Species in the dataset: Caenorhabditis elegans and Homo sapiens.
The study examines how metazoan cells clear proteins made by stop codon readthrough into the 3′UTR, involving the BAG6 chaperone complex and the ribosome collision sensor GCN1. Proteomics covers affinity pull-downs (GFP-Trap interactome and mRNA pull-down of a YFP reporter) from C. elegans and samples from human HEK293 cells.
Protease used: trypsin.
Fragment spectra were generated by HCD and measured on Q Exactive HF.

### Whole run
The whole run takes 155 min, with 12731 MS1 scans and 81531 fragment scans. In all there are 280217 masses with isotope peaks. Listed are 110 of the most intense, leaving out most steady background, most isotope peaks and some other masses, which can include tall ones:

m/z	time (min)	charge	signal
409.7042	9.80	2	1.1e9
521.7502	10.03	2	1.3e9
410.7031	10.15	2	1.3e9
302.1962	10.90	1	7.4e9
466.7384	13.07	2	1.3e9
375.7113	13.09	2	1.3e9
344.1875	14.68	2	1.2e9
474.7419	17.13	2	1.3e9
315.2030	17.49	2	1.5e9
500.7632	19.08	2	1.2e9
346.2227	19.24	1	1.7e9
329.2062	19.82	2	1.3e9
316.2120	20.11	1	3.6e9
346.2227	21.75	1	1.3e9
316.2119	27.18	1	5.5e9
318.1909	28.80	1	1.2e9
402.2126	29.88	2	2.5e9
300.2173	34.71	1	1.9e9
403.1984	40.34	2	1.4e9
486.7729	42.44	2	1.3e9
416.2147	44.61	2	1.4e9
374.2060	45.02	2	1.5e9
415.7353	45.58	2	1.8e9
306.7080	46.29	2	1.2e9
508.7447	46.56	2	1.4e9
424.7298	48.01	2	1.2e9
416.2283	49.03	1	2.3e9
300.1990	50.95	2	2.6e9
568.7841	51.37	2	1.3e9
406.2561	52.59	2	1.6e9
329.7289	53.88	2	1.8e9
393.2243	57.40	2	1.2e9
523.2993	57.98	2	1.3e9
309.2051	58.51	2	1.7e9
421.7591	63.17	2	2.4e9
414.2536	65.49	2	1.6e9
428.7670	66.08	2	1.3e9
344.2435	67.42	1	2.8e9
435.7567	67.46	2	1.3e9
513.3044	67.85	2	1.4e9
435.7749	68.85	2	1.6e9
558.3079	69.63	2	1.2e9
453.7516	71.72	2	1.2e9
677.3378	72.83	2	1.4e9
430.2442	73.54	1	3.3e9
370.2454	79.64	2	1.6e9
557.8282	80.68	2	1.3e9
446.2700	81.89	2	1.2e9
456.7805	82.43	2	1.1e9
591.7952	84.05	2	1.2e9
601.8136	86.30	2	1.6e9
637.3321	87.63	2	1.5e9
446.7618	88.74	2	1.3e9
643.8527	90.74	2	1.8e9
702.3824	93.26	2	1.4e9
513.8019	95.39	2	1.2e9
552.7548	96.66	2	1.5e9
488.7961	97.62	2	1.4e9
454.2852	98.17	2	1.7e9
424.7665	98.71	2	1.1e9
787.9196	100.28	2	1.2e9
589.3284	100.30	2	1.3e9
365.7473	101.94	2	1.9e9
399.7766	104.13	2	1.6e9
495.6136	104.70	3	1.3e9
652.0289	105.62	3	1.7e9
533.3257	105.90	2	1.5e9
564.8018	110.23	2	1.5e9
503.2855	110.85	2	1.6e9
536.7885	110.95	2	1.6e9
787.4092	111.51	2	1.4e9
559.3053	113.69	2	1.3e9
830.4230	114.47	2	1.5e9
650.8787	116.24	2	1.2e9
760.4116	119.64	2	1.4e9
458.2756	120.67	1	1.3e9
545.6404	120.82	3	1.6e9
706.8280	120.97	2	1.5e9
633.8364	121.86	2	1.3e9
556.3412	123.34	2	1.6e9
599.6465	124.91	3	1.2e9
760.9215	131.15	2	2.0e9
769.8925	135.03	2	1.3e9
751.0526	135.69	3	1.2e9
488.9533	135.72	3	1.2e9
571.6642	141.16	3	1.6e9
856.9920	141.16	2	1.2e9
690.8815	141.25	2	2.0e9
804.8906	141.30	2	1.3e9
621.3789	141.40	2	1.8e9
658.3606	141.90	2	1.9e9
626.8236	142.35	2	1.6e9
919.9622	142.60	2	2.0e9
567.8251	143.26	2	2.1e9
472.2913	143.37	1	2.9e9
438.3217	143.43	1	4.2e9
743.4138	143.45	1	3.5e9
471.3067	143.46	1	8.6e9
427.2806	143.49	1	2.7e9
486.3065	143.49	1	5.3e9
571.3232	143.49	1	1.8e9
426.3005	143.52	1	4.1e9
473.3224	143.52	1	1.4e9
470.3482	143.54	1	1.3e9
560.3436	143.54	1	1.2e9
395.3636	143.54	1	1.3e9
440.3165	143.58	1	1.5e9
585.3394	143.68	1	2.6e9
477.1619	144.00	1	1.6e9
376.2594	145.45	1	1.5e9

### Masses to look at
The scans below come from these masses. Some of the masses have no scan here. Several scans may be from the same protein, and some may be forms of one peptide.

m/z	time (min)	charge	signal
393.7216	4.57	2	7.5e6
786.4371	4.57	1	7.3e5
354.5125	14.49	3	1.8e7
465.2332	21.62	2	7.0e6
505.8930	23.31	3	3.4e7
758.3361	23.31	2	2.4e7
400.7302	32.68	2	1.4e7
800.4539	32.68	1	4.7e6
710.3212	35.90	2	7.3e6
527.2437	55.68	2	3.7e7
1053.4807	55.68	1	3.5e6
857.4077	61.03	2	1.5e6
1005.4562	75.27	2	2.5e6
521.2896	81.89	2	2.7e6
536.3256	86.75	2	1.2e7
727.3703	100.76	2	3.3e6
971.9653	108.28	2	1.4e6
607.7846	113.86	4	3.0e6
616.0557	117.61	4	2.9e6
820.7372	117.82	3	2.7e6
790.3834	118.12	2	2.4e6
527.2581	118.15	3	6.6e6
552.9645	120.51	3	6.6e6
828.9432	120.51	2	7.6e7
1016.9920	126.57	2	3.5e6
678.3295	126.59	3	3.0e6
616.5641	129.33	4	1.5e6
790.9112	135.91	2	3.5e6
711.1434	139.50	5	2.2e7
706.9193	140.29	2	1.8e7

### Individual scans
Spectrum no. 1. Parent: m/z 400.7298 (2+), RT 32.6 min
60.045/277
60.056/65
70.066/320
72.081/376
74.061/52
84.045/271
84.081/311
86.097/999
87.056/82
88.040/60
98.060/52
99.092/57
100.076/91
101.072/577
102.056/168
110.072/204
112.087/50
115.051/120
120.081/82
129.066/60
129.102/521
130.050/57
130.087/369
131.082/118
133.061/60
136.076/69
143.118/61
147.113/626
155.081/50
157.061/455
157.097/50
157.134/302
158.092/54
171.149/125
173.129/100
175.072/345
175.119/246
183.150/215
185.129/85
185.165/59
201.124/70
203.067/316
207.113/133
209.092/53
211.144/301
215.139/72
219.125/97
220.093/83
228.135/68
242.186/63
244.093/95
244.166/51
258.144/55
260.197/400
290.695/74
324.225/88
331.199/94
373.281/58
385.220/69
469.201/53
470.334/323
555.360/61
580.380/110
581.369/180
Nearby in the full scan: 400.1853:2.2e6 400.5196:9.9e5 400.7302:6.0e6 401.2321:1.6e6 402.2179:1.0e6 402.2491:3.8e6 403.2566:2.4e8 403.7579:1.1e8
Interpretation: SDQPILK
Assignment confidence: 0.99
Source protein: ABC-type antigen peptide transporter (haf-4, Q9TZD9)
Peaks accounted for:
ion	m/z
y1	147.113
y2	260.197
y3	373.281
y4	470.334
b2	203.067
y1-H2O	129.102
y1-NH3	130.087
y2-H2O	242.186
y5-NH3	581.369
a1	60.045
a2	175.072
Imm-P	70.066
Imm-Q-NH3	84.045
Imm-K-NH3	84.081
Imm-L/I	86.097
Imm-D	88.040
Imm-Q	101.072

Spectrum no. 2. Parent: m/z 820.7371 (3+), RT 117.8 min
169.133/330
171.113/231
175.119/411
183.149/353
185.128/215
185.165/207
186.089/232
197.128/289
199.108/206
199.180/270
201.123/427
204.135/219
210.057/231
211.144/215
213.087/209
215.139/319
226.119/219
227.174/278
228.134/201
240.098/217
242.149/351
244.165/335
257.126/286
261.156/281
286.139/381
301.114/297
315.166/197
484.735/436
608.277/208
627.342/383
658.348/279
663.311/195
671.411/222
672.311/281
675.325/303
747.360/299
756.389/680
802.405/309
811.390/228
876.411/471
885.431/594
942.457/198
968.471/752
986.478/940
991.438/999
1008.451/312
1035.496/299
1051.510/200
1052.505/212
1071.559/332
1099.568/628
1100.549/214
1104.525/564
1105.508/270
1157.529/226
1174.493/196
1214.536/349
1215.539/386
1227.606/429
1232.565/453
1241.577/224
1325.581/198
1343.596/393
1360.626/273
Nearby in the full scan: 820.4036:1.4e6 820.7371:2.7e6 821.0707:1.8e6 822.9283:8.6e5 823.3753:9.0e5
Interpretation: RIDELEETIQQIDEEDRAEK isolated at M+1
Assignment confidence: 0.99
Source protein: RNA helicase (ddx-27, Q95XM9)
Peaks accounted for:
ion	m/z
y6	747.360
y7	876.411
y8	991.438
y9	1104.525
y10	1232.565
y11	1360.626
b5	627.342
b6	756.389
b7	885.431
b8	986.478
b9	1099.568
b10	1227.606
y10-NH3	1215.539
y10-NH3²⁺	608.277
y11-NH3	1343.596
y11-NH3²⁺	672.311
b8-H2O	968.471
b8-H2O²⁺	484.735
int. TI-H2O	197.128
int. TI	215.139
int. IQ	242.149
int. QQ	257.126

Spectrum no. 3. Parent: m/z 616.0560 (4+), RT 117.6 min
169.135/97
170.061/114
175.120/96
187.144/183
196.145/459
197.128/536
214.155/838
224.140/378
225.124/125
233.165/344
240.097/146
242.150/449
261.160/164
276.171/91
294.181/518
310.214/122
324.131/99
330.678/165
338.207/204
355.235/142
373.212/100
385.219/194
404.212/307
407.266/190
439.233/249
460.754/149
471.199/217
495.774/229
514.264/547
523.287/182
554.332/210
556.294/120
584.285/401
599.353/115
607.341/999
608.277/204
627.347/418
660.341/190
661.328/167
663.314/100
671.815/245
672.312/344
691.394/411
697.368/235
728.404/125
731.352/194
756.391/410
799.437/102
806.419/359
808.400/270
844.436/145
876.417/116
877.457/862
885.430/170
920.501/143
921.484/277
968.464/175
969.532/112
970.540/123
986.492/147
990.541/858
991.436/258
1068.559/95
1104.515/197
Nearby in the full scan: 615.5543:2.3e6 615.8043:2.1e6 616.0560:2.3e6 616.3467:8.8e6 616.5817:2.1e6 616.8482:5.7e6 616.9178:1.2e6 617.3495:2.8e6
Interpretation: RIDELEETIQQIDEEDRAEK isolated at M+2
Assignment confidence: 0.90
Source protein: RNA helicase (ddx-27, Q95XM9)
Peaks accounted for:
ion	m/z
y7	876.417
y8	991.436
y9	1104.515
b3	385.219
b4	514.264
b5	627.347
b6	756.391
b7	885.430
b8	986.492
y10-NH3²⁺	608.277
y11-H2O²⁺	671.815
y11-NH3²⁺	672.312
b8-H2O	968.464
a5	599.353

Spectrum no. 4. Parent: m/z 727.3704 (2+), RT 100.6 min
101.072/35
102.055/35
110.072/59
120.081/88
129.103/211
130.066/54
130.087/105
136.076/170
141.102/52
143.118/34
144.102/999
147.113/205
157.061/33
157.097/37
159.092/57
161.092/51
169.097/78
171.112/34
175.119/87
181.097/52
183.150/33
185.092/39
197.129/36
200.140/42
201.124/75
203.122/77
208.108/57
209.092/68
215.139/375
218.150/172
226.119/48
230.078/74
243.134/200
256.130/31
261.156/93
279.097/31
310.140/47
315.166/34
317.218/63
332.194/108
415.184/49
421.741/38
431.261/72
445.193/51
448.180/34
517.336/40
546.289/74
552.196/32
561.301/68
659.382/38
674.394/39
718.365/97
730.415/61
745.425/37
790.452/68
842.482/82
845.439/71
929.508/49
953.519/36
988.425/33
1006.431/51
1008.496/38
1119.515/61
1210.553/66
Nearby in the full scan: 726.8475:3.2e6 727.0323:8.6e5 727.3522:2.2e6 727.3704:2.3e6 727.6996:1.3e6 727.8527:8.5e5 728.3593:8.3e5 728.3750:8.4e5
Interpretation: QPTSSYSWSLVAK
Assignment confidence: 0.99
Source protein: Mitochondrial Ribosomal Protein, Large (mrpl-39, Q4W5T0)
Peaks accounted for:
ion	m/z
y1	147.113
y2	218.150
y3	317.218
y5	517.336
y7	790.452
y8	953.519
b2	226.119
y1-H2O	129.103
y1-NH3	130.087
y2-H2O	200.140
y2-NH3	201.124
b2-H2O	208.108
b2-NH3	209.092
b3-NH3	310.140
b9-H2O	1006.431
b10-H2O	1119.515
a1	101.072
precursor-H2O²⁺	718.365
Imm-Y	136.076
Imm-W	159.092

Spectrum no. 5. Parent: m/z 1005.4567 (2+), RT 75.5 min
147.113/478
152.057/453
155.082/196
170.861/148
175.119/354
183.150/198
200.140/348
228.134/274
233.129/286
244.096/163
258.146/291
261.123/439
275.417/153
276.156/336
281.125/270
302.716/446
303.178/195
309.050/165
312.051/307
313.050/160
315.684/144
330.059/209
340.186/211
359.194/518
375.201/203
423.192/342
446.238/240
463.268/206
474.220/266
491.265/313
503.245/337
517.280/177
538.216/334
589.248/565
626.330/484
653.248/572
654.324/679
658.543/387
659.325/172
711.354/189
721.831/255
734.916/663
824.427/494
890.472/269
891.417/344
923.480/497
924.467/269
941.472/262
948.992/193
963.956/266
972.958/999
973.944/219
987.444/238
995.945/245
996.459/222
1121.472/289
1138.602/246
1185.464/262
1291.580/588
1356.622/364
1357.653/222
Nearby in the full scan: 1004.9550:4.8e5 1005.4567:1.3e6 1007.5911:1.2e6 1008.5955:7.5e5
Interpretation: unassigned

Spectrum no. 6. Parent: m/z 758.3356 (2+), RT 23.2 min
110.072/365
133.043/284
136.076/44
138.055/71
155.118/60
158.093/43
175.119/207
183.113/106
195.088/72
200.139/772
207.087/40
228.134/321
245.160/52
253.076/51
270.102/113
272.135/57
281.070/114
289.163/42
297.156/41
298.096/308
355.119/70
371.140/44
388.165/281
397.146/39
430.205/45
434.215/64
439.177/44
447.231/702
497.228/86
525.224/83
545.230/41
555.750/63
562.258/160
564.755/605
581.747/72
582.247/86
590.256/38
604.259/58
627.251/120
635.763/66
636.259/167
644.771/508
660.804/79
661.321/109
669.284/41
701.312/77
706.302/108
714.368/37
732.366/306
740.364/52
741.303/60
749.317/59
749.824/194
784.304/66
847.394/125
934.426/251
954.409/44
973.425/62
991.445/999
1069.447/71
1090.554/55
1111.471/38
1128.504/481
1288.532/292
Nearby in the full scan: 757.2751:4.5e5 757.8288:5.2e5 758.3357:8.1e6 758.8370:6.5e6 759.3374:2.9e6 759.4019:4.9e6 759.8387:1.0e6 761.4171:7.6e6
Interpretation: NIC[Carbamidomethyl]HGSDAVDSANR
Assignment confidence: 0.99
Source protein: Nucleoside diphosphate kinase (ndk-1, Q93576)
Peaks accounted for:
ion	m/z
y1	175.119
y2	289.163
y4	447.231
y5	562.258
y6	661.321
y7	732.366
y8	847.394
y9	934.426
y10	991.445
y11	1128.504
y11²⁺	564.755
y12	1288.532
y12²⁺	644.771
y13²⁺	701.312
b2	228.134
b3	388.165
b4	525.224
b5	582.247
b6	669.284
b7	784.304
b9	954.409
b10	1069.447
y1-NH3	158.093
y2-NH3	272.135
y4-NH3	430.205
y5-NH3	545.230
y10-H2O	973.425
y11-NH3	1111.471
y11-H2O²⁺	555.750
y12-H2O²⁺	635.763
y12-NH3²⁺	636.259
b3-NH3	371.140
a2	200.139
a4	497.228
precursor-NH3²⁺	749.824
int. HG	195.088
int. C[Carbamidomethyl]H-CO	270.102
int. C[Carbamidomethyl]H	298.096
int. C[Carbamidomethyl]HG	355.119
int. HGSD	397.146
Imm-H	110.072
Imm-C(cam)	133.043

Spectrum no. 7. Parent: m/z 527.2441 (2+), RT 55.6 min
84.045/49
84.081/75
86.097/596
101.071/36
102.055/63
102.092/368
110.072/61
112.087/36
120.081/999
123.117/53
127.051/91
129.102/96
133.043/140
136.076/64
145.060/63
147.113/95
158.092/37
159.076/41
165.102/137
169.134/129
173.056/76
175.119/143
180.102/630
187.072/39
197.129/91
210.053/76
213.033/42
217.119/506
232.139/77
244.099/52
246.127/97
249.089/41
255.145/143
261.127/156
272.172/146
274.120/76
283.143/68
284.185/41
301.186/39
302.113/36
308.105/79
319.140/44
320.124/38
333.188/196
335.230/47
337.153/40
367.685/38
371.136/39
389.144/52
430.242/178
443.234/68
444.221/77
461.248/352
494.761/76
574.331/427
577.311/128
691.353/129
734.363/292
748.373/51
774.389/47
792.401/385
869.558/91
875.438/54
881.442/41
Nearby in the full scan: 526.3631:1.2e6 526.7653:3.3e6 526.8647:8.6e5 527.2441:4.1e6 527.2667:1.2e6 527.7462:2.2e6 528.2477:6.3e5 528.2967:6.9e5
Interpretation: GDFC[Carbamidomethyl]IQTGR
Assignment confidence: 0.99
Source protein: Nucleoside diphosphate kinase (ndk-1, Q93576)
Peaks accounted for:
ion	m/z
y1	175.119
y2	232.139
y3	333.188
y4	461.248
y5	574.331
y6	734.363
y6²⁺	367.685
b2	173.056
b3	320.124
y1-NH3	158.092
y4-H2O	443.234
y4-NH3	444.221
b3-H2O	302.113
a2	145.060
int. TG	159.076
int. C[Carbamidomethyl]I-CO	246.127
int. C[Carbamidomethyl]I	274.120
int. FC[Carbamidomethyl]	308.105
Imm-Q-NH3	84.045
Imm-L/I	86.097
Imm-Q	101.071
Imm-R-NH3	112.087
Imm-F	120.081
Imm-C(cam)	133.043
Likely also present: LM[Oxidation]TNFGTPR, 2+, precursor 526.77. Ions: b2 261.127, y2 272.172, y4 430.242, y5 577.311, y6 691.353, y7 792.401

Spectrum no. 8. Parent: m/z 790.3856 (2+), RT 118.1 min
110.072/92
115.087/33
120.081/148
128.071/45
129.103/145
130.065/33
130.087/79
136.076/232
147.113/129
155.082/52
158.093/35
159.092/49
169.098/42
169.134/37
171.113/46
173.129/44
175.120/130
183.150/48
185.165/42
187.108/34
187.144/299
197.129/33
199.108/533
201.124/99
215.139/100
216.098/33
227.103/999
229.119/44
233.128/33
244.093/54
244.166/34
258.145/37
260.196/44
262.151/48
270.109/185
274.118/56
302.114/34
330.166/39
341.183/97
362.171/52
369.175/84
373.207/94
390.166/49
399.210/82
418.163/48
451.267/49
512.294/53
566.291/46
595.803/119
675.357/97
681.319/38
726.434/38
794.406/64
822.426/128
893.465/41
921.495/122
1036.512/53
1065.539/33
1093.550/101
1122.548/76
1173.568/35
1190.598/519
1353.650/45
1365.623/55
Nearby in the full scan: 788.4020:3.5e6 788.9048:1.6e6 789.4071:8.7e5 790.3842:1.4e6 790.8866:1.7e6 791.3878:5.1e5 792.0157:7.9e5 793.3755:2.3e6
Interpretation: TIDQGGDVLDDYIR
Assignment confidence: 0.99
Source protein: Uncharacterized protein ZK632.2 (ZK632.2, P34648)
Peaks accounted for:
ion	m/z
y1	175.120
y3	451.267
y4	566.291
y5	681.319
y6	794.406
y7	893.465
y9	1065.539
y10	1122.548
y12	1365.623
b2	215.139
b3	330.166
y1-NH3	158.093
b2-H2O	197.129
a2	187.144
Imm-Y	136.076

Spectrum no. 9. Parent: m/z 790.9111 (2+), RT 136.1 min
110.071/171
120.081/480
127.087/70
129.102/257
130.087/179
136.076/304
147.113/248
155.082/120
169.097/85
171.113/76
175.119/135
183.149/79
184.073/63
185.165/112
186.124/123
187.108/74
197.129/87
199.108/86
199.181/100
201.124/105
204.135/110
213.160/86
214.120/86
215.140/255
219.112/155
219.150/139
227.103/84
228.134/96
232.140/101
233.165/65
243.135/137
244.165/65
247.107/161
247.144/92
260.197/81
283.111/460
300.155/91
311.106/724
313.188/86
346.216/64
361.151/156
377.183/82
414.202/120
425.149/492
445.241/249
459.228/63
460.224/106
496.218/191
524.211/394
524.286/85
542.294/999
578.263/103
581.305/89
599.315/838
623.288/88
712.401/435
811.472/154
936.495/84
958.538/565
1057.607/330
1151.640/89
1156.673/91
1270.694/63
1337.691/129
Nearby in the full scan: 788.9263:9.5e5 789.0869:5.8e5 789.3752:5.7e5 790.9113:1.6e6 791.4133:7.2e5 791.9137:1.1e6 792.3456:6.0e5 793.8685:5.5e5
Interpretation: M[Oxidation]YNVVFVLGPPGSGK
Assignment confidence: 0.99
Source protein: UMP-CMP kinase 1 (C29F7.3, O17622)
Peaks accounted for:
ion	m/z
y1	147.113
y2	204.135
y5	445.241
y6	542.294
y7	599.315
y8	712.401
y9	811.472
y10	958.538
y11	1057.607
y12	1156.673
b2	311.106
b3	425.149
b4	524.211
b5	623.288
y1-H2O	129.102
y1-NH3	130.087
y2-H2O	186.124
y2-NH3	187.108
y6-H2O	524.286
y7-H2O	581.305
b2-CH4SO	247.107
b3-CH4SO	361.151
a2	283.111
int. GP-CO	127.087
int. GP	155.082
int. LG	171.113
int. VL-CO	185.165
int. VL	213.160
int. NV	214.120
int. VF-CO	219.150
int. VF	247.144
int. NVV	313.188
int. YNV	377.183
Imm-F	120.081
Imm-Y	136.076

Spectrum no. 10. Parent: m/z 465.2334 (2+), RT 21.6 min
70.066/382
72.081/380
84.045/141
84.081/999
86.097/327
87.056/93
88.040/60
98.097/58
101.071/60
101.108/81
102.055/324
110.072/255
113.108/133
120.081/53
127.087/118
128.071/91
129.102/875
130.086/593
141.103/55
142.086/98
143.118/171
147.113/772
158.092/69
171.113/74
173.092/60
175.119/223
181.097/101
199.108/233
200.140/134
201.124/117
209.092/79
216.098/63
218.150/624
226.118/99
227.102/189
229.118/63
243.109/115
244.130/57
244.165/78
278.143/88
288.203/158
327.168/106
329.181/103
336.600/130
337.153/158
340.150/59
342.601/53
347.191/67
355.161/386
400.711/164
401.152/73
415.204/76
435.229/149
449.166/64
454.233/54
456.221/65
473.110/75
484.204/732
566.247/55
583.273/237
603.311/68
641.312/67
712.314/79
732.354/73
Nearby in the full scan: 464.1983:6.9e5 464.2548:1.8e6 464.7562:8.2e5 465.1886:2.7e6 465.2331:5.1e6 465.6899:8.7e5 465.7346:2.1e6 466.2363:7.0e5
Interpretation: QEPEVEKA
Assignment confidence: 0.75
Competing matches: QPEEVEKA (0.10)
Two adjacent residues could be the other way round.
Source protein: Organic anion transporter 3 (SLC22A8, Q8TCC7, Homo sapiens), if the peptide is right
Fragments explained for the leading candidate:
ion	m/z
y2	218.150
y3	347.191
b3	355.161
b4	484.204
b5	583.273
b6	712.314
y2-H2O	200.140
y2-NH3	201.124
y3-H2O	329.181
b3-H2O	337.153
b5-NH3	566.247
a1	101.071
a3	327.168
Imm-P	70.066
Imm-V	72.081
Imm-E-H2O	84.045
Imm-K-NH3	84.081
Imm-K	101.108
Imm-E	102.055

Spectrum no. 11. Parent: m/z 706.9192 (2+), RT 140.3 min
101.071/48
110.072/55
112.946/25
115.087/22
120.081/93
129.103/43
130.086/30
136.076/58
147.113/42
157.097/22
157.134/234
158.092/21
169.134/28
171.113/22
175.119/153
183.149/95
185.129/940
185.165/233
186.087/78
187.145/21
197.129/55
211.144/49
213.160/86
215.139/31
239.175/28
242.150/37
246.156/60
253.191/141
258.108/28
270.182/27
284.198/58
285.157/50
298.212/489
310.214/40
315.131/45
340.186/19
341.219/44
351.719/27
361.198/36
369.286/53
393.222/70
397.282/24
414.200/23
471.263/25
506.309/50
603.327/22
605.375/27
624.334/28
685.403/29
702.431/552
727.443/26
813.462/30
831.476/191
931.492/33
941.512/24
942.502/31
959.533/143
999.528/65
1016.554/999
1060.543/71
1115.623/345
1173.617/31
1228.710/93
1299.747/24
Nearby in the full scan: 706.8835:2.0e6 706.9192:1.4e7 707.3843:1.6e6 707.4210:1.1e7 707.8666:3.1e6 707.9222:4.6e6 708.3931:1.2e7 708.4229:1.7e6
Interpretation: IALVGQEPVLFAR
Assignment confidence: 0.99
Source protein: ABC-type antigen peptide transporter (haf-4, Q9TZD9)
Peaks accounted for:
ion	m/z
y1	175.119
y2	246.156
y3	393.222
y4	506.309
y5	605.375
y6	702.431
y6²⁺	351.719
y7	831.476
y8	959.533
y9	1016.554
y10	1115.623
y11	1228.710
y12	1299.747
b2	185.129
b3	298.212
b4	397.282
y1-NH3	158.092
y6-NH3	685.403
y7-H2O	813.462
y8-NH3	942.502
y8-H2O²⁺	471.263
y9-NH3	999.528
a2	157.134
a4	369.286
int. VG-CO	129.103
int. VG	157.097
int. PV-CO	169.134
int. LV-CO	185.165
int. GQ	186.087
int. PV	197.129
int. LV	213.160
int. QE	258.108
int. LVG	270.182
int. ALV	284.198
int. VGQ	285.157
int. PVL	310.214
int. GQE	315.131
int. ALVG	341.219
int. VGQE	414.200
Imm-Q	101.071
Imm-F	120.081

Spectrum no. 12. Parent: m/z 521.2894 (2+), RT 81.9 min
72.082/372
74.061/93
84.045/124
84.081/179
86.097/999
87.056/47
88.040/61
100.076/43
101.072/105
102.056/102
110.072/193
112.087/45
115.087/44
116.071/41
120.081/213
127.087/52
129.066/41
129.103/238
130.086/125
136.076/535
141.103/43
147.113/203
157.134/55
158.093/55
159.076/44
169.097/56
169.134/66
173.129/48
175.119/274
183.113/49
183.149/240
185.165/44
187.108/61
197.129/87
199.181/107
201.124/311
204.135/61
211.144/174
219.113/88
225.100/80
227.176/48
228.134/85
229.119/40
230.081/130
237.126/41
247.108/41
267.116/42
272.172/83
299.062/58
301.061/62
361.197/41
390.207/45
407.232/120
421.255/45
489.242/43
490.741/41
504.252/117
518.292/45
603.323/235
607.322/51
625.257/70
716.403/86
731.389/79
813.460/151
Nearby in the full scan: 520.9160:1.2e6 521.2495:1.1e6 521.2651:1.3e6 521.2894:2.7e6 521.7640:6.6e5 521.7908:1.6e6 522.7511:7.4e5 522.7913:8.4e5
Interpretation: DIPLVNAGSR
Assignment confidence: 0.99
Source protein: RNA helicase (ddx-27, Q95XM9)
Peaks accounted for:
ion	m/z
y1	175.119
y4	390.207
y5	504.252
y6	603.323
y7	716.403
y8	813.460
y8²⁺	407.232
b2	229.119
y1-NH3	158.093
a1	88.040
a2	201.124
Imm-V	72.082
Imm-L/I	86.097
Imm-N	87.056
Imm-R-NH3	112.087

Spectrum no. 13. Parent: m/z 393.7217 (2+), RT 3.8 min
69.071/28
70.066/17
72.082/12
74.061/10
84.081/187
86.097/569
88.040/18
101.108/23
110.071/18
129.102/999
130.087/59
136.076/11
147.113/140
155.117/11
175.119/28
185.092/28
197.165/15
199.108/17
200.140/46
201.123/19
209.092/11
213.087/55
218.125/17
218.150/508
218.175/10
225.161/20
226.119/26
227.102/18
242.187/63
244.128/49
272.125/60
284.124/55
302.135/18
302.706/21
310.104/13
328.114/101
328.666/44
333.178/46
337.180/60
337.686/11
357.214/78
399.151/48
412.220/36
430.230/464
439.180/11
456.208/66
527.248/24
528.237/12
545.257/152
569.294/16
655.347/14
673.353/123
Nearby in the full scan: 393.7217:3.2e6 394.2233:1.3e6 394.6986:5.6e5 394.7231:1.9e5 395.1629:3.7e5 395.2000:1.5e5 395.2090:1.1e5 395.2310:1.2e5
Interpretation: IKDPDAK
Assignment confidence: 0.95
Source protein: Calreticulin (crt-1, P27798)
Peaks accounted for:
ion	m/z
y1	147.113
y2	218.150
y3	333.178
y4	430.230
y5	545.257
y6	673.353
y6²⁺	337.180
b2	242.187
b3	357.214
b5	569.294
y1-H2O	129.102
y1-NH3	130.087
y2-H2O	200.140
y2-NH3	201.123
y4-H2O	412.220
y5-H2O	527.248
y6-H2O	655.347
y6-NH3²⁺	328.666
b2-NH3	225.161
int. DP-CO	185.092
int. DP	213.087
int. KD	244.128
int. PDA	284.124
int. DPD	328.114
int. DPDA	399.151
int. KDPD	456.208
Imm-P	70.066
Imm-K-NH3	84.081
Imm-L/I	86.097
Imm-D	88.040
Imm-K	101.108

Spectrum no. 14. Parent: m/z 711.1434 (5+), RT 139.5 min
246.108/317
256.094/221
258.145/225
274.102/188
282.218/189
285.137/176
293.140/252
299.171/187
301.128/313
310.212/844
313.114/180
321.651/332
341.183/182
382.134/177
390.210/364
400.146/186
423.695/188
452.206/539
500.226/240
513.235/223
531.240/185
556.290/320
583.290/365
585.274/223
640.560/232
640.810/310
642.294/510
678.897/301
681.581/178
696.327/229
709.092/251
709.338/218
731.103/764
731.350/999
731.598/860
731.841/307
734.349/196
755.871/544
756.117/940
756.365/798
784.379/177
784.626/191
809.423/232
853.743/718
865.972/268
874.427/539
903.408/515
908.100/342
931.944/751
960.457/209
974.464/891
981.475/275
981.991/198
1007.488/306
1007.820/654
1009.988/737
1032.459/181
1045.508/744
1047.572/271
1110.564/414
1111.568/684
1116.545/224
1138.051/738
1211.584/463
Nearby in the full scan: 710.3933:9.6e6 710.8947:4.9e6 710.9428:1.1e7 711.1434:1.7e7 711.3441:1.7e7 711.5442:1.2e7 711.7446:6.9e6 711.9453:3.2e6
Interpretation: unknown

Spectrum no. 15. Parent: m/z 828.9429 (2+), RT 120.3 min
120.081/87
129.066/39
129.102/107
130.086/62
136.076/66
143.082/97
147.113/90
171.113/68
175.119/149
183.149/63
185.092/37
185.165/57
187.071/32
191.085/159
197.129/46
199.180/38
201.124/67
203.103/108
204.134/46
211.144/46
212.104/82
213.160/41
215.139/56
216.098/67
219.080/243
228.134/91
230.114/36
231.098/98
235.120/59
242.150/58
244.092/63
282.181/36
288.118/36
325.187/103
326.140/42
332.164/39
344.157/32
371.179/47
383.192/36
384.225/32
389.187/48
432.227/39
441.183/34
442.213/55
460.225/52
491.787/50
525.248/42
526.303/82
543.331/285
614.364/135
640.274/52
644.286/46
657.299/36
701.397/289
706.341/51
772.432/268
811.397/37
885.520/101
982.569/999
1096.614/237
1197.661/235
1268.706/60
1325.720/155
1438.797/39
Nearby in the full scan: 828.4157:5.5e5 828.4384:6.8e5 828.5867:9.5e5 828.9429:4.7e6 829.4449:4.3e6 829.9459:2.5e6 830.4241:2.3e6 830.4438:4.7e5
Interpretation: SMLGATNPLASAPGTIR
Assignment confidence: 0.99
Source protein: Nucleoside diphosphate kinase (ndk-1, Q93576)
Peaks accounted for:
ion	m/z
y1	175.119
y5	543.331
y6	614.364
y7	701.397
y8	772.432
y9	885.520
y10	982.569
y10²⁺	491.787
y11	1096.614
y12	1197.661
y13	1268.706
y14	1325.720
y15	1438.797
b2	219.080
b3	332.164
b4	389.187
b5	460.225
y5-NH3	526.303
b4-H2O	371.179
b5-H2O	442.213
b7-H2O	657.299
a2	191.085
a5	432.227
int. GA	129.066
int. LG	171.113
int. PL-CO	183.149
int. TI-H2O	197.129
int. PL	211.144
int. NP	212.104
int. TI	215.139
int. TN	216.098
int. GAT	230.114
int. LGA	242.150
int. PLA	282.181
int. NPL	325.187
int. GATN	344.157

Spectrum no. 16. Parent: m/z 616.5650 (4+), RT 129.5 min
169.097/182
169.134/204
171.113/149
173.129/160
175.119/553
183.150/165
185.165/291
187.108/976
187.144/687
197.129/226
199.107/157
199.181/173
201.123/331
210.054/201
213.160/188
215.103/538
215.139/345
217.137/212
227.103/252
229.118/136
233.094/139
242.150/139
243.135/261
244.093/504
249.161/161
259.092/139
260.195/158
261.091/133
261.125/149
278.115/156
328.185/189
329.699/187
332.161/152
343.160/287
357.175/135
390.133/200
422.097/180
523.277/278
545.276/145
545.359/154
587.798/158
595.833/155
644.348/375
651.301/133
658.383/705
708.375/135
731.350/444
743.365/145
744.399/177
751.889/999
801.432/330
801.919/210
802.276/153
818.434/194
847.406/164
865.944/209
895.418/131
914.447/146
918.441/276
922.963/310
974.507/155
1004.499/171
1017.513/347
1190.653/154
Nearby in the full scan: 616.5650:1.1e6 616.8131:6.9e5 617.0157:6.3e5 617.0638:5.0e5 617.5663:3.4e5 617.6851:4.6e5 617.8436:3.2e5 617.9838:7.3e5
Interpretation: VDQLYNEVSQLEFHTDTLRR
Assignment confidence: 0.99
Source protein: Putative acid phosphatase 5 (pho-5, Q10944)
Peaks accounted for:
ion	m/z
y1	175.119
y4	545.359
y8²⁺	523.277
y9²⁺	587.798
y10²⁺	644.348
y11²⁺	708.375
y12²⁺	751.889
y13²⁺	801.432
y14²⁺	865.944
y15²⁺	922.963
y16²⁺	1004.499
b2	215.103
b3	343.160
y6-NH3	744.399
y12-NH3²⁺	743.365
y15-NH3²⁺	914.447
a2	187.108
int. DQL	357.175

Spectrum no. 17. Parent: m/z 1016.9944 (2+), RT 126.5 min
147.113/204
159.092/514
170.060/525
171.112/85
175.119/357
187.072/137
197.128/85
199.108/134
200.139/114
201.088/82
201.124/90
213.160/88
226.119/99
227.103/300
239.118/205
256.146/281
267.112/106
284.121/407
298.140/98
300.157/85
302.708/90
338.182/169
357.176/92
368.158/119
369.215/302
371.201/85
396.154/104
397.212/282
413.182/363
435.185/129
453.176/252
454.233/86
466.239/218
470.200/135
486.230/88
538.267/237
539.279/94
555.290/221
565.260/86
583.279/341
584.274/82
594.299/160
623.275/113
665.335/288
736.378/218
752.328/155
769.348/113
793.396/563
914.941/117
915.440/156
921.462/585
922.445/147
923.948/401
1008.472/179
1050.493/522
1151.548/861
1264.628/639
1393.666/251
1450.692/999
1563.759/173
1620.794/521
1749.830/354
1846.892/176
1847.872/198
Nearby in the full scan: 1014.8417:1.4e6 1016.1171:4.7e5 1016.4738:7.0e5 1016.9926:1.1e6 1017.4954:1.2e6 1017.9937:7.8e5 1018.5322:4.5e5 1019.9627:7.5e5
Interpretation: WPEGLGELTEQGAAQQYR
Assignment confidence: 0.99
Source protein: Putative acid phosphatase 5 (pho-5, Q10944)
Peaks accounted for:
ion	m/z
y1	175.119
y2	338.182
y3	466.239
y4	594.299
y5	665.335
y6	736.378
y7	793.396
y8	921.462
y9	1050.493
y10	1151.548
y11	1264.628
y12	1393.666
y13	1450.692
y14	1563.759
y15	1620.794
y16	1749.830
y17	1846.892
y17²⁺	923.948
b3	413.182
b4	470.200
b5	583.279
b7	769.348
y17-H2O²⁺	914.941
y17-NH3²⁺	915.440
a2	256.146
a5	555.290
precursor-NH3²⁺	1008.472
int. GL	171.112
int. EG	187.072
int. PE-CO	199.108
int. PE	227.103
int. PEG	284.121
int. EGL	300.157
int. EGLG	357.176
Imm-W	159.092

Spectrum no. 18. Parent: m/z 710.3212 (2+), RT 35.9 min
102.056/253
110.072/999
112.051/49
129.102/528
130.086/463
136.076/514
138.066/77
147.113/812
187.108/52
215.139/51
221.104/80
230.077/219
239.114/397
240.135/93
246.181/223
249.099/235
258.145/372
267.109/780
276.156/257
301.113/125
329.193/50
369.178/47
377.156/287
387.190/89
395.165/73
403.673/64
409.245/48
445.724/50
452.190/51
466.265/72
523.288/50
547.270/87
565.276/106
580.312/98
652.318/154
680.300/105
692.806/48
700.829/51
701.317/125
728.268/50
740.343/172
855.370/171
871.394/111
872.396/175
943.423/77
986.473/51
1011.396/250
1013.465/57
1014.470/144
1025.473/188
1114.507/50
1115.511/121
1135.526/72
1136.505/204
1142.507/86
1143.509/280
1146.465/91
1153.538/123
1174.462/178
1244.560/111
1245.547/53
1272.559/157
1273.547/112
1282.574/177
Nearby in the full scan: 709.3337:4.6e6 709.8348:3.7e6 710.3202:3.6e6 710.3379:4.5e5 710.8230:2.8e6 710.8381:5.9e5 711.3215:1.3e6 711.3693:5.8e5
Interpretation: HEQGIDC[Carbamidomethyl]GGGYVK
Assignment confidence: 0.99
Source protein: Calreticulin (crt-1, P27798)
Peaks accounted for:
ion	m/z
y1	147.113
y2	246.181
y3	409.245
y4	466.265
y5	523.288
y6	580.312
y7	740.343
y8	855.370
y10	1025.473
y11	1153.538
y12	1282.574
b2	267.109
b3	395.165
b4	452.190
b5	565.276
b6	680.300
b10	1011.396
b11	1174.462
y1-H2O	129.102
y1-NH3	130.086
y11-H2O	1135.526
y11-NH3	1136.505
b2-H2O	249.099
b3-H2O	377.156
b5-H2O	547.270
a2	239.114
a11	1146.465
precursor-H2O²⁺	701.317
Imm-E	102.056
Imm-H	110.072
Imm-Y	136.076
Likely also present: DNALDRADAAEEK, 2+, precursor 709.33. Ions: b2 230.077, y2 276.156, b3 301.113, b8 871.394, b10 1013.465, b11 1142.507

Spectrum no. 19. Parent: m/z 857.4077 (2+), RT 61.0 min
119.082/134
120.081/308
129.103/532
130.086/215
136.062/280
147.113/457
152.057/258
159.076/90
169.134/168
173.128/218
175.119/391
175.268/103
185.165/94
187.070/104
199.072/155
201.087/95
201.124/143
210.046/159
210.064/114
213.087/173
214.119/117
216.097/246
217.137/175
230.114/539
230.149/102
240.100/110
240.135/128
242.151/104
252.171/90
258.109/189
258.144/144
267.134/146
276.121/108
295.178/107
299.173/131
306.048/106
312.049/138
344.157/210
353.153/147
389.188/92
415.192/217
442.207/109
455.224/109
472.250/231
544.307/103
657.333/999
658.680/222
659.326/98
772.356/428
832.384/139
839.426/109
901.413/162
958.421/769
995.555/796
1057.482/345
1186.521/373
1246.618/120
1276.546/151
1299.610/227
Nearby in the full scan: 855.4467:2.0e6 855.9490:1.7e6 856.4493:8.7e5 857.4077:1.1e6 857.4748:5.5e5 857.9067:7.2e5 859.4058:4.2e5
Interpretation: TQNALEVGEN[Deamidated]GGAPAER
Assignment confidence: 0.99
Source protein: RNA helicase (ddx-27, Q95XM9)
Peaks accounted for:
ion	m/z
y1	175.119
y4	472.250
y8	772.356
y9	901.413
y10	958.421
y12	1186.521
y13	1299.610
b2	230.114
b3	344.157
b4	415.192
b10	1057.482
y4-NH3	455.224
b2-NH3	213.087
int. GE-CO	159.076
int. GE	187.070
int. AE	201.087
int. APA	240.135
int. NAL	299.173

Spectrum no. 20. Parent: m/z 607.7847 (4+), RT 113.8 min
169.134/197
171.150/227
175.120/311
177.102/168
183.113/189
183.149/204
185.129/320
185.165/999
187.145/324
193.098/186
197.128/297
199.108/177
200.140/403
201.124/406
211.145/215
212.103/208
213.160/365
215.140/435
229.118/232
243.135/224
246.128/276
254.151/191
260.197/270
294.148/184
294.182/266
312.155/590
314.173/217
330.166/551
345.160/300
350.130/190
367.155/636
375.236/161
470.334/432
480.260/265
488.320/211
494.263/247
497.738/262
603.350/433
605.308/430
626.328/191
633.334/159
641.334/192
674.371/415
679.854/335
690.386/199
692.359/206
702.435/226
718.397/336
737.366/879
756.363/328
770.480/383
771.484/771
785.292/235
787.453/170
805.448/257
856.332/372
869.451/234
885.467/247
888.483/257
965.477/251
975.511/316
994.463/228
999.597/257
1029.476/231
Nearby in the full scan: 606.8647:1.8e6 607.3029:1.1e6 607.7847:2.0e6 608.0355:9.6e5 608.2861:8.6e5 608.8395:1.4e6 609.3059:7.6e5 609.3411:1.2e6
Interpretation: N[Deamidated]IC[Carbamidomethyl]HGSDAVDSANREIAHWFK
Assignment confidence: 0.85
Source protein: Nucleoside diphosphate kinase (ndk-1, Q93576)
Peaks accounted for:
ion	m/z
y2	294.182
y3	480.260
y11²⁺	679.854
y12²⁺	737.366
b2	229.118
b7	785.292
b8	856.332
a2	201.124

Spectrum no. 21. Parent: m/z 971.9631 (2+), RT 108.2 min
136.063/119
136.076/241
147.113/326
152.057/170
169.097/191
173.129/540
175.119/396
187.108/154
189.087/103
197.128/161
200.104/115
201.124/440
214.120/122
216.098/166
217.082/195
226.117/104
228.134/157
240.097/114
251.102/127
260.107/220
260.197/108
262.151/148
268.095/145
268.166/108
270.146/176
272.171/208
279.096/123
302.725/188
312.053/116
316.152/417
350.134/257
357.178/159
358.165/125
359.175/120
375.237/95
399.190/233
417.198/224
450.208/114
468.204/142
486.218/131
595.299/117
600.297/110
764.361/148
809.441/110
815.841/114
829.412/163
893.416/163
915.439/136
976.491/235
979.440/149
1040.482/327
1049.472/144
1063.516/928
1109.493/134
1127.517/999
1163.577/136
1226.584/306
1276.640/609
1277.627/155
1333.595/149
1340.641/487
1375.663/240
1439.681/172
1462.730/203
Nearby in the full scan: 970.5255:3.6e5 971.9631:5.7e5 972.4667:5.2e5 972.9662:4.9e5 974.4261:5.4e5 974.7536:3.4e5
Interpretation: SLDTSVNVSFEQM[Oxidation]NLSR
Assignment confidence: 0.99
Source protein: RNA helicase (ddx-27, Q95XM9)
Peaks accounted for:
ion	m/z
y1	175.119
y2	262.151
y3	375.237
y7	893.416
y8	1040.482
y9	1127.517
y10	1226.584
y11	1340.641
b2	201.124
b3	316.152
b4	417.198
y7-CH4SO	829.412
y8-CH4SO	976.491
y9-CH4SO	1063.516
y13-CH4SO	1462.730
b4-H2O	399.190
b5-H2O	486.218
a2	173.129

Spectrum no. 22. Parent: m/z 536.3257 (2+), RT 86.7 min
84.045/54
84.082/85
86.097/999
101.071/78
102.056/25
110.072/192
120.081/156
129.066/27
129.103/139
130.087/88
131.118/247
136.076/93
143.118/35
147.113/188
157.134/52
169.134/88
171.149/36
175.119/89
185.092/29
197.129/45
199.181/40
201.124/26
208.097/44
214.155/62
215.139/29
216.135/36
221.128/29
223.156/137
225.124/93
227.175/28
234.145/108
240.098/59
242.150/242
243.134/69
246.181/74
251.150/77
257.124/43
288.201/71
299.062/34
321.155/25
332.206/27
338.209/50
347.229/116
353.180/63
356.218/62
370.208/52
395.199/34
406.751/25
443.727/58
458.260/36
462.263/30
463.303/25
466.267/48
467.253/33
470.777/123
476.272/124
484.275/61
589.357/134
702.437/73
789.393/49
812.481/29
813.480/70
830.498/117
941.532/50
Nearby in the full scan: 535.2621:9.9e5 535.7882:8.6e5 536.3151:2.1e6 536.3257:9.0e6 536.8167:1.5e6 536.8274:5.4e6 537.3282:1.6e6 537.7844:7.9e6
Interpretation: IQQIIELSK
Assignment confidence: 0.99
Source protein: DNA replication licensing factor mcm-4 (mcm-4, Q95XQ8)
Peaks accounted for:
ion	m/z
y1	147.113
y2	234.145
y3	347.229
y4	476.272
y5	589.357
y6	702.437
y7	830.498
b2	242.150
b3	370.208
y1-H2O	129.103
y1-NH3	130.087
y2-H2O	216.135
y4-H2O	458.260
y7-H2O	812.481
y7-NH3	813.480
y7-H2O²⁺	406.751
y8-NH3	941.532
y8-H2O²⁺	470.777
b2-NH3	225.124
b3-NH3	353.180
b4-NH3	466.267
a2	214.155
int. II-CO	199.181
int. LS	201.124
int. IE-CO	215.139
int. II	227.175
int. IE	243.134
int. QQ	257.124
int. IIE-H2O	338.209
int. IIE	356.218
int. QIIE	484.275
Imm-E-H2O	84.045
Imm-K-NH3	84.082
Imm-L/I	86.097
Imm-Q	101.071
Imm-E	102.056

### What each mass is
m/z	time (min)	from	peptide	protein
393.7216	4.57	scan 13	IKDPDAK	crt-1
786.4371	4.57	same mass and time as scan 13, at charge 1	IKDPDAK	crt-1
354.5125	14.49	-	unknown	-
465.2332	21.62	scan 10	QEPEVEKA (uncertain)	SLC22A8, if the peptide is right
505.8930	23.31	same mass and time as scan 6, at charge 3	NIC[Carbamidomethyl]HGSDAVDSANR	ndk-1
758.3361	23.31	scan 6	NIC[Carbamidomethyl]HGSDAVDSANR	ndk-1
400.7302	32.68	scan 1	SDQPILK	haf-4
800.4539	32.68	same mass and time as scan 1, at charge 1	SDQPILK	haf-4
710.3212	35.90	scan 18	HEQGIDC[Carbamidomethyl]GGGYVK	crt-1
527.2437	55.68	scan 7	GDFC[Carbamidomethyl]IQTGR	ndk-1
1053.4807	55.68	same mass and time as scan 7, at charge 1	GDFC[Carbamidomethyl]IQTGR	ndk-1
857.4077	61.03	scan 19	TQNALEVGEN[Deamidated]GGAPAER	ddx-27
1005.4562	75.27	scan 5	unknown	-
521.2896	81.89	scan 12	DIPLVNAGSR	ddx-27
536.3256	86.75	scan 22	IQQIIELSK	mcm-4
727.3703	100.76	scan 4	QPTSSYSWSLVAK	mrpl-39
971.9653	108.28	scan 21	SLDTSVNVSFEQM[Oxidation]NLSR	ddx-27
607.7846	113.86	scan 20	N[Deamidated]IC[Carbamidomethyl]HGSDAVDSANREIAHWFK	ndk-1
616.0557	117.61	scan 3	RIDELEETIQQIDEEDRAEK isolated at M+2	ddx-27
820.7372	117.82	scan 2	RIDELEETIQQIDEEDRAEK isolated at M+1	ddx-27
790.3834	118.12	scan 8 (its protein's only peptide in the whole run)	TIDQGGDVLDDYIR	ZK632.2 (rests on one peptide)
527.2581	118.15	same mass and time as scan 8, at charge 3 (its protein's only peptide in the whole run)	TIDQGGDVLDDYIR	ZK632.2 (rests on one peptide)
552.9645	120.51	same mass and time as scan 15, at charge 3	SMLGATNPLASAPGTIR	ndk-1
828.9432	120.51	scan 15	SMLGATNPLASAPGTIR	ndk-1
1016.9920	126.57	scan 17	WPEGLGELTEQGAAQQYR	pho-5
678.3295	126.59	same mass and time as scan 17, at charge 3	WPEGLGELTEQGAAQQYR	pho-5
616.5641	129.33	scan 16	VDQLYNEVSQLEFHTDTLRR	pho-5
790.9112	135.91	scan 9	M[Oxidation]YNVVFVLGPPGSGK	C29F7.3
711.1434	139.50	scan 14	unknown	-
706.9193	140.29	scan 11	IALVGQEPVLFAR	haf-4

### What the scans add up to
- Scans 1 and 11: 2 peptides of ABC-type antigen peptide transporter (haf-4, Q9TZD9). These scans cover residues 511-517 and 576-588 of its 787 residues.
- Scans 2, 3, 12, 19 and 21: 4 peptides of RNA helicase (ddx-27, Q95XM9). These scans cover residues 141-157, 533-552, 564-580 and 675-684 of its 739 residues.
- Scans 6, 7, 15 and 20: 4 peptides of Nucleoside diphosphate kinase (ndk-1, Q93576). These scans cover residues 89-135 of its 153 residues.
- Scans 13 and 18: 2 peptides of Calreticulin (crt-1, P27798). These scans cover residues 95-107 and 203-209 of its 395 residues.
- Scans 16 and 17: 2 peptides of Putative acid phosphatase 5 (pho-5, Q10944). These scans cover residues 57-74 and 225-244 of its 422 residues.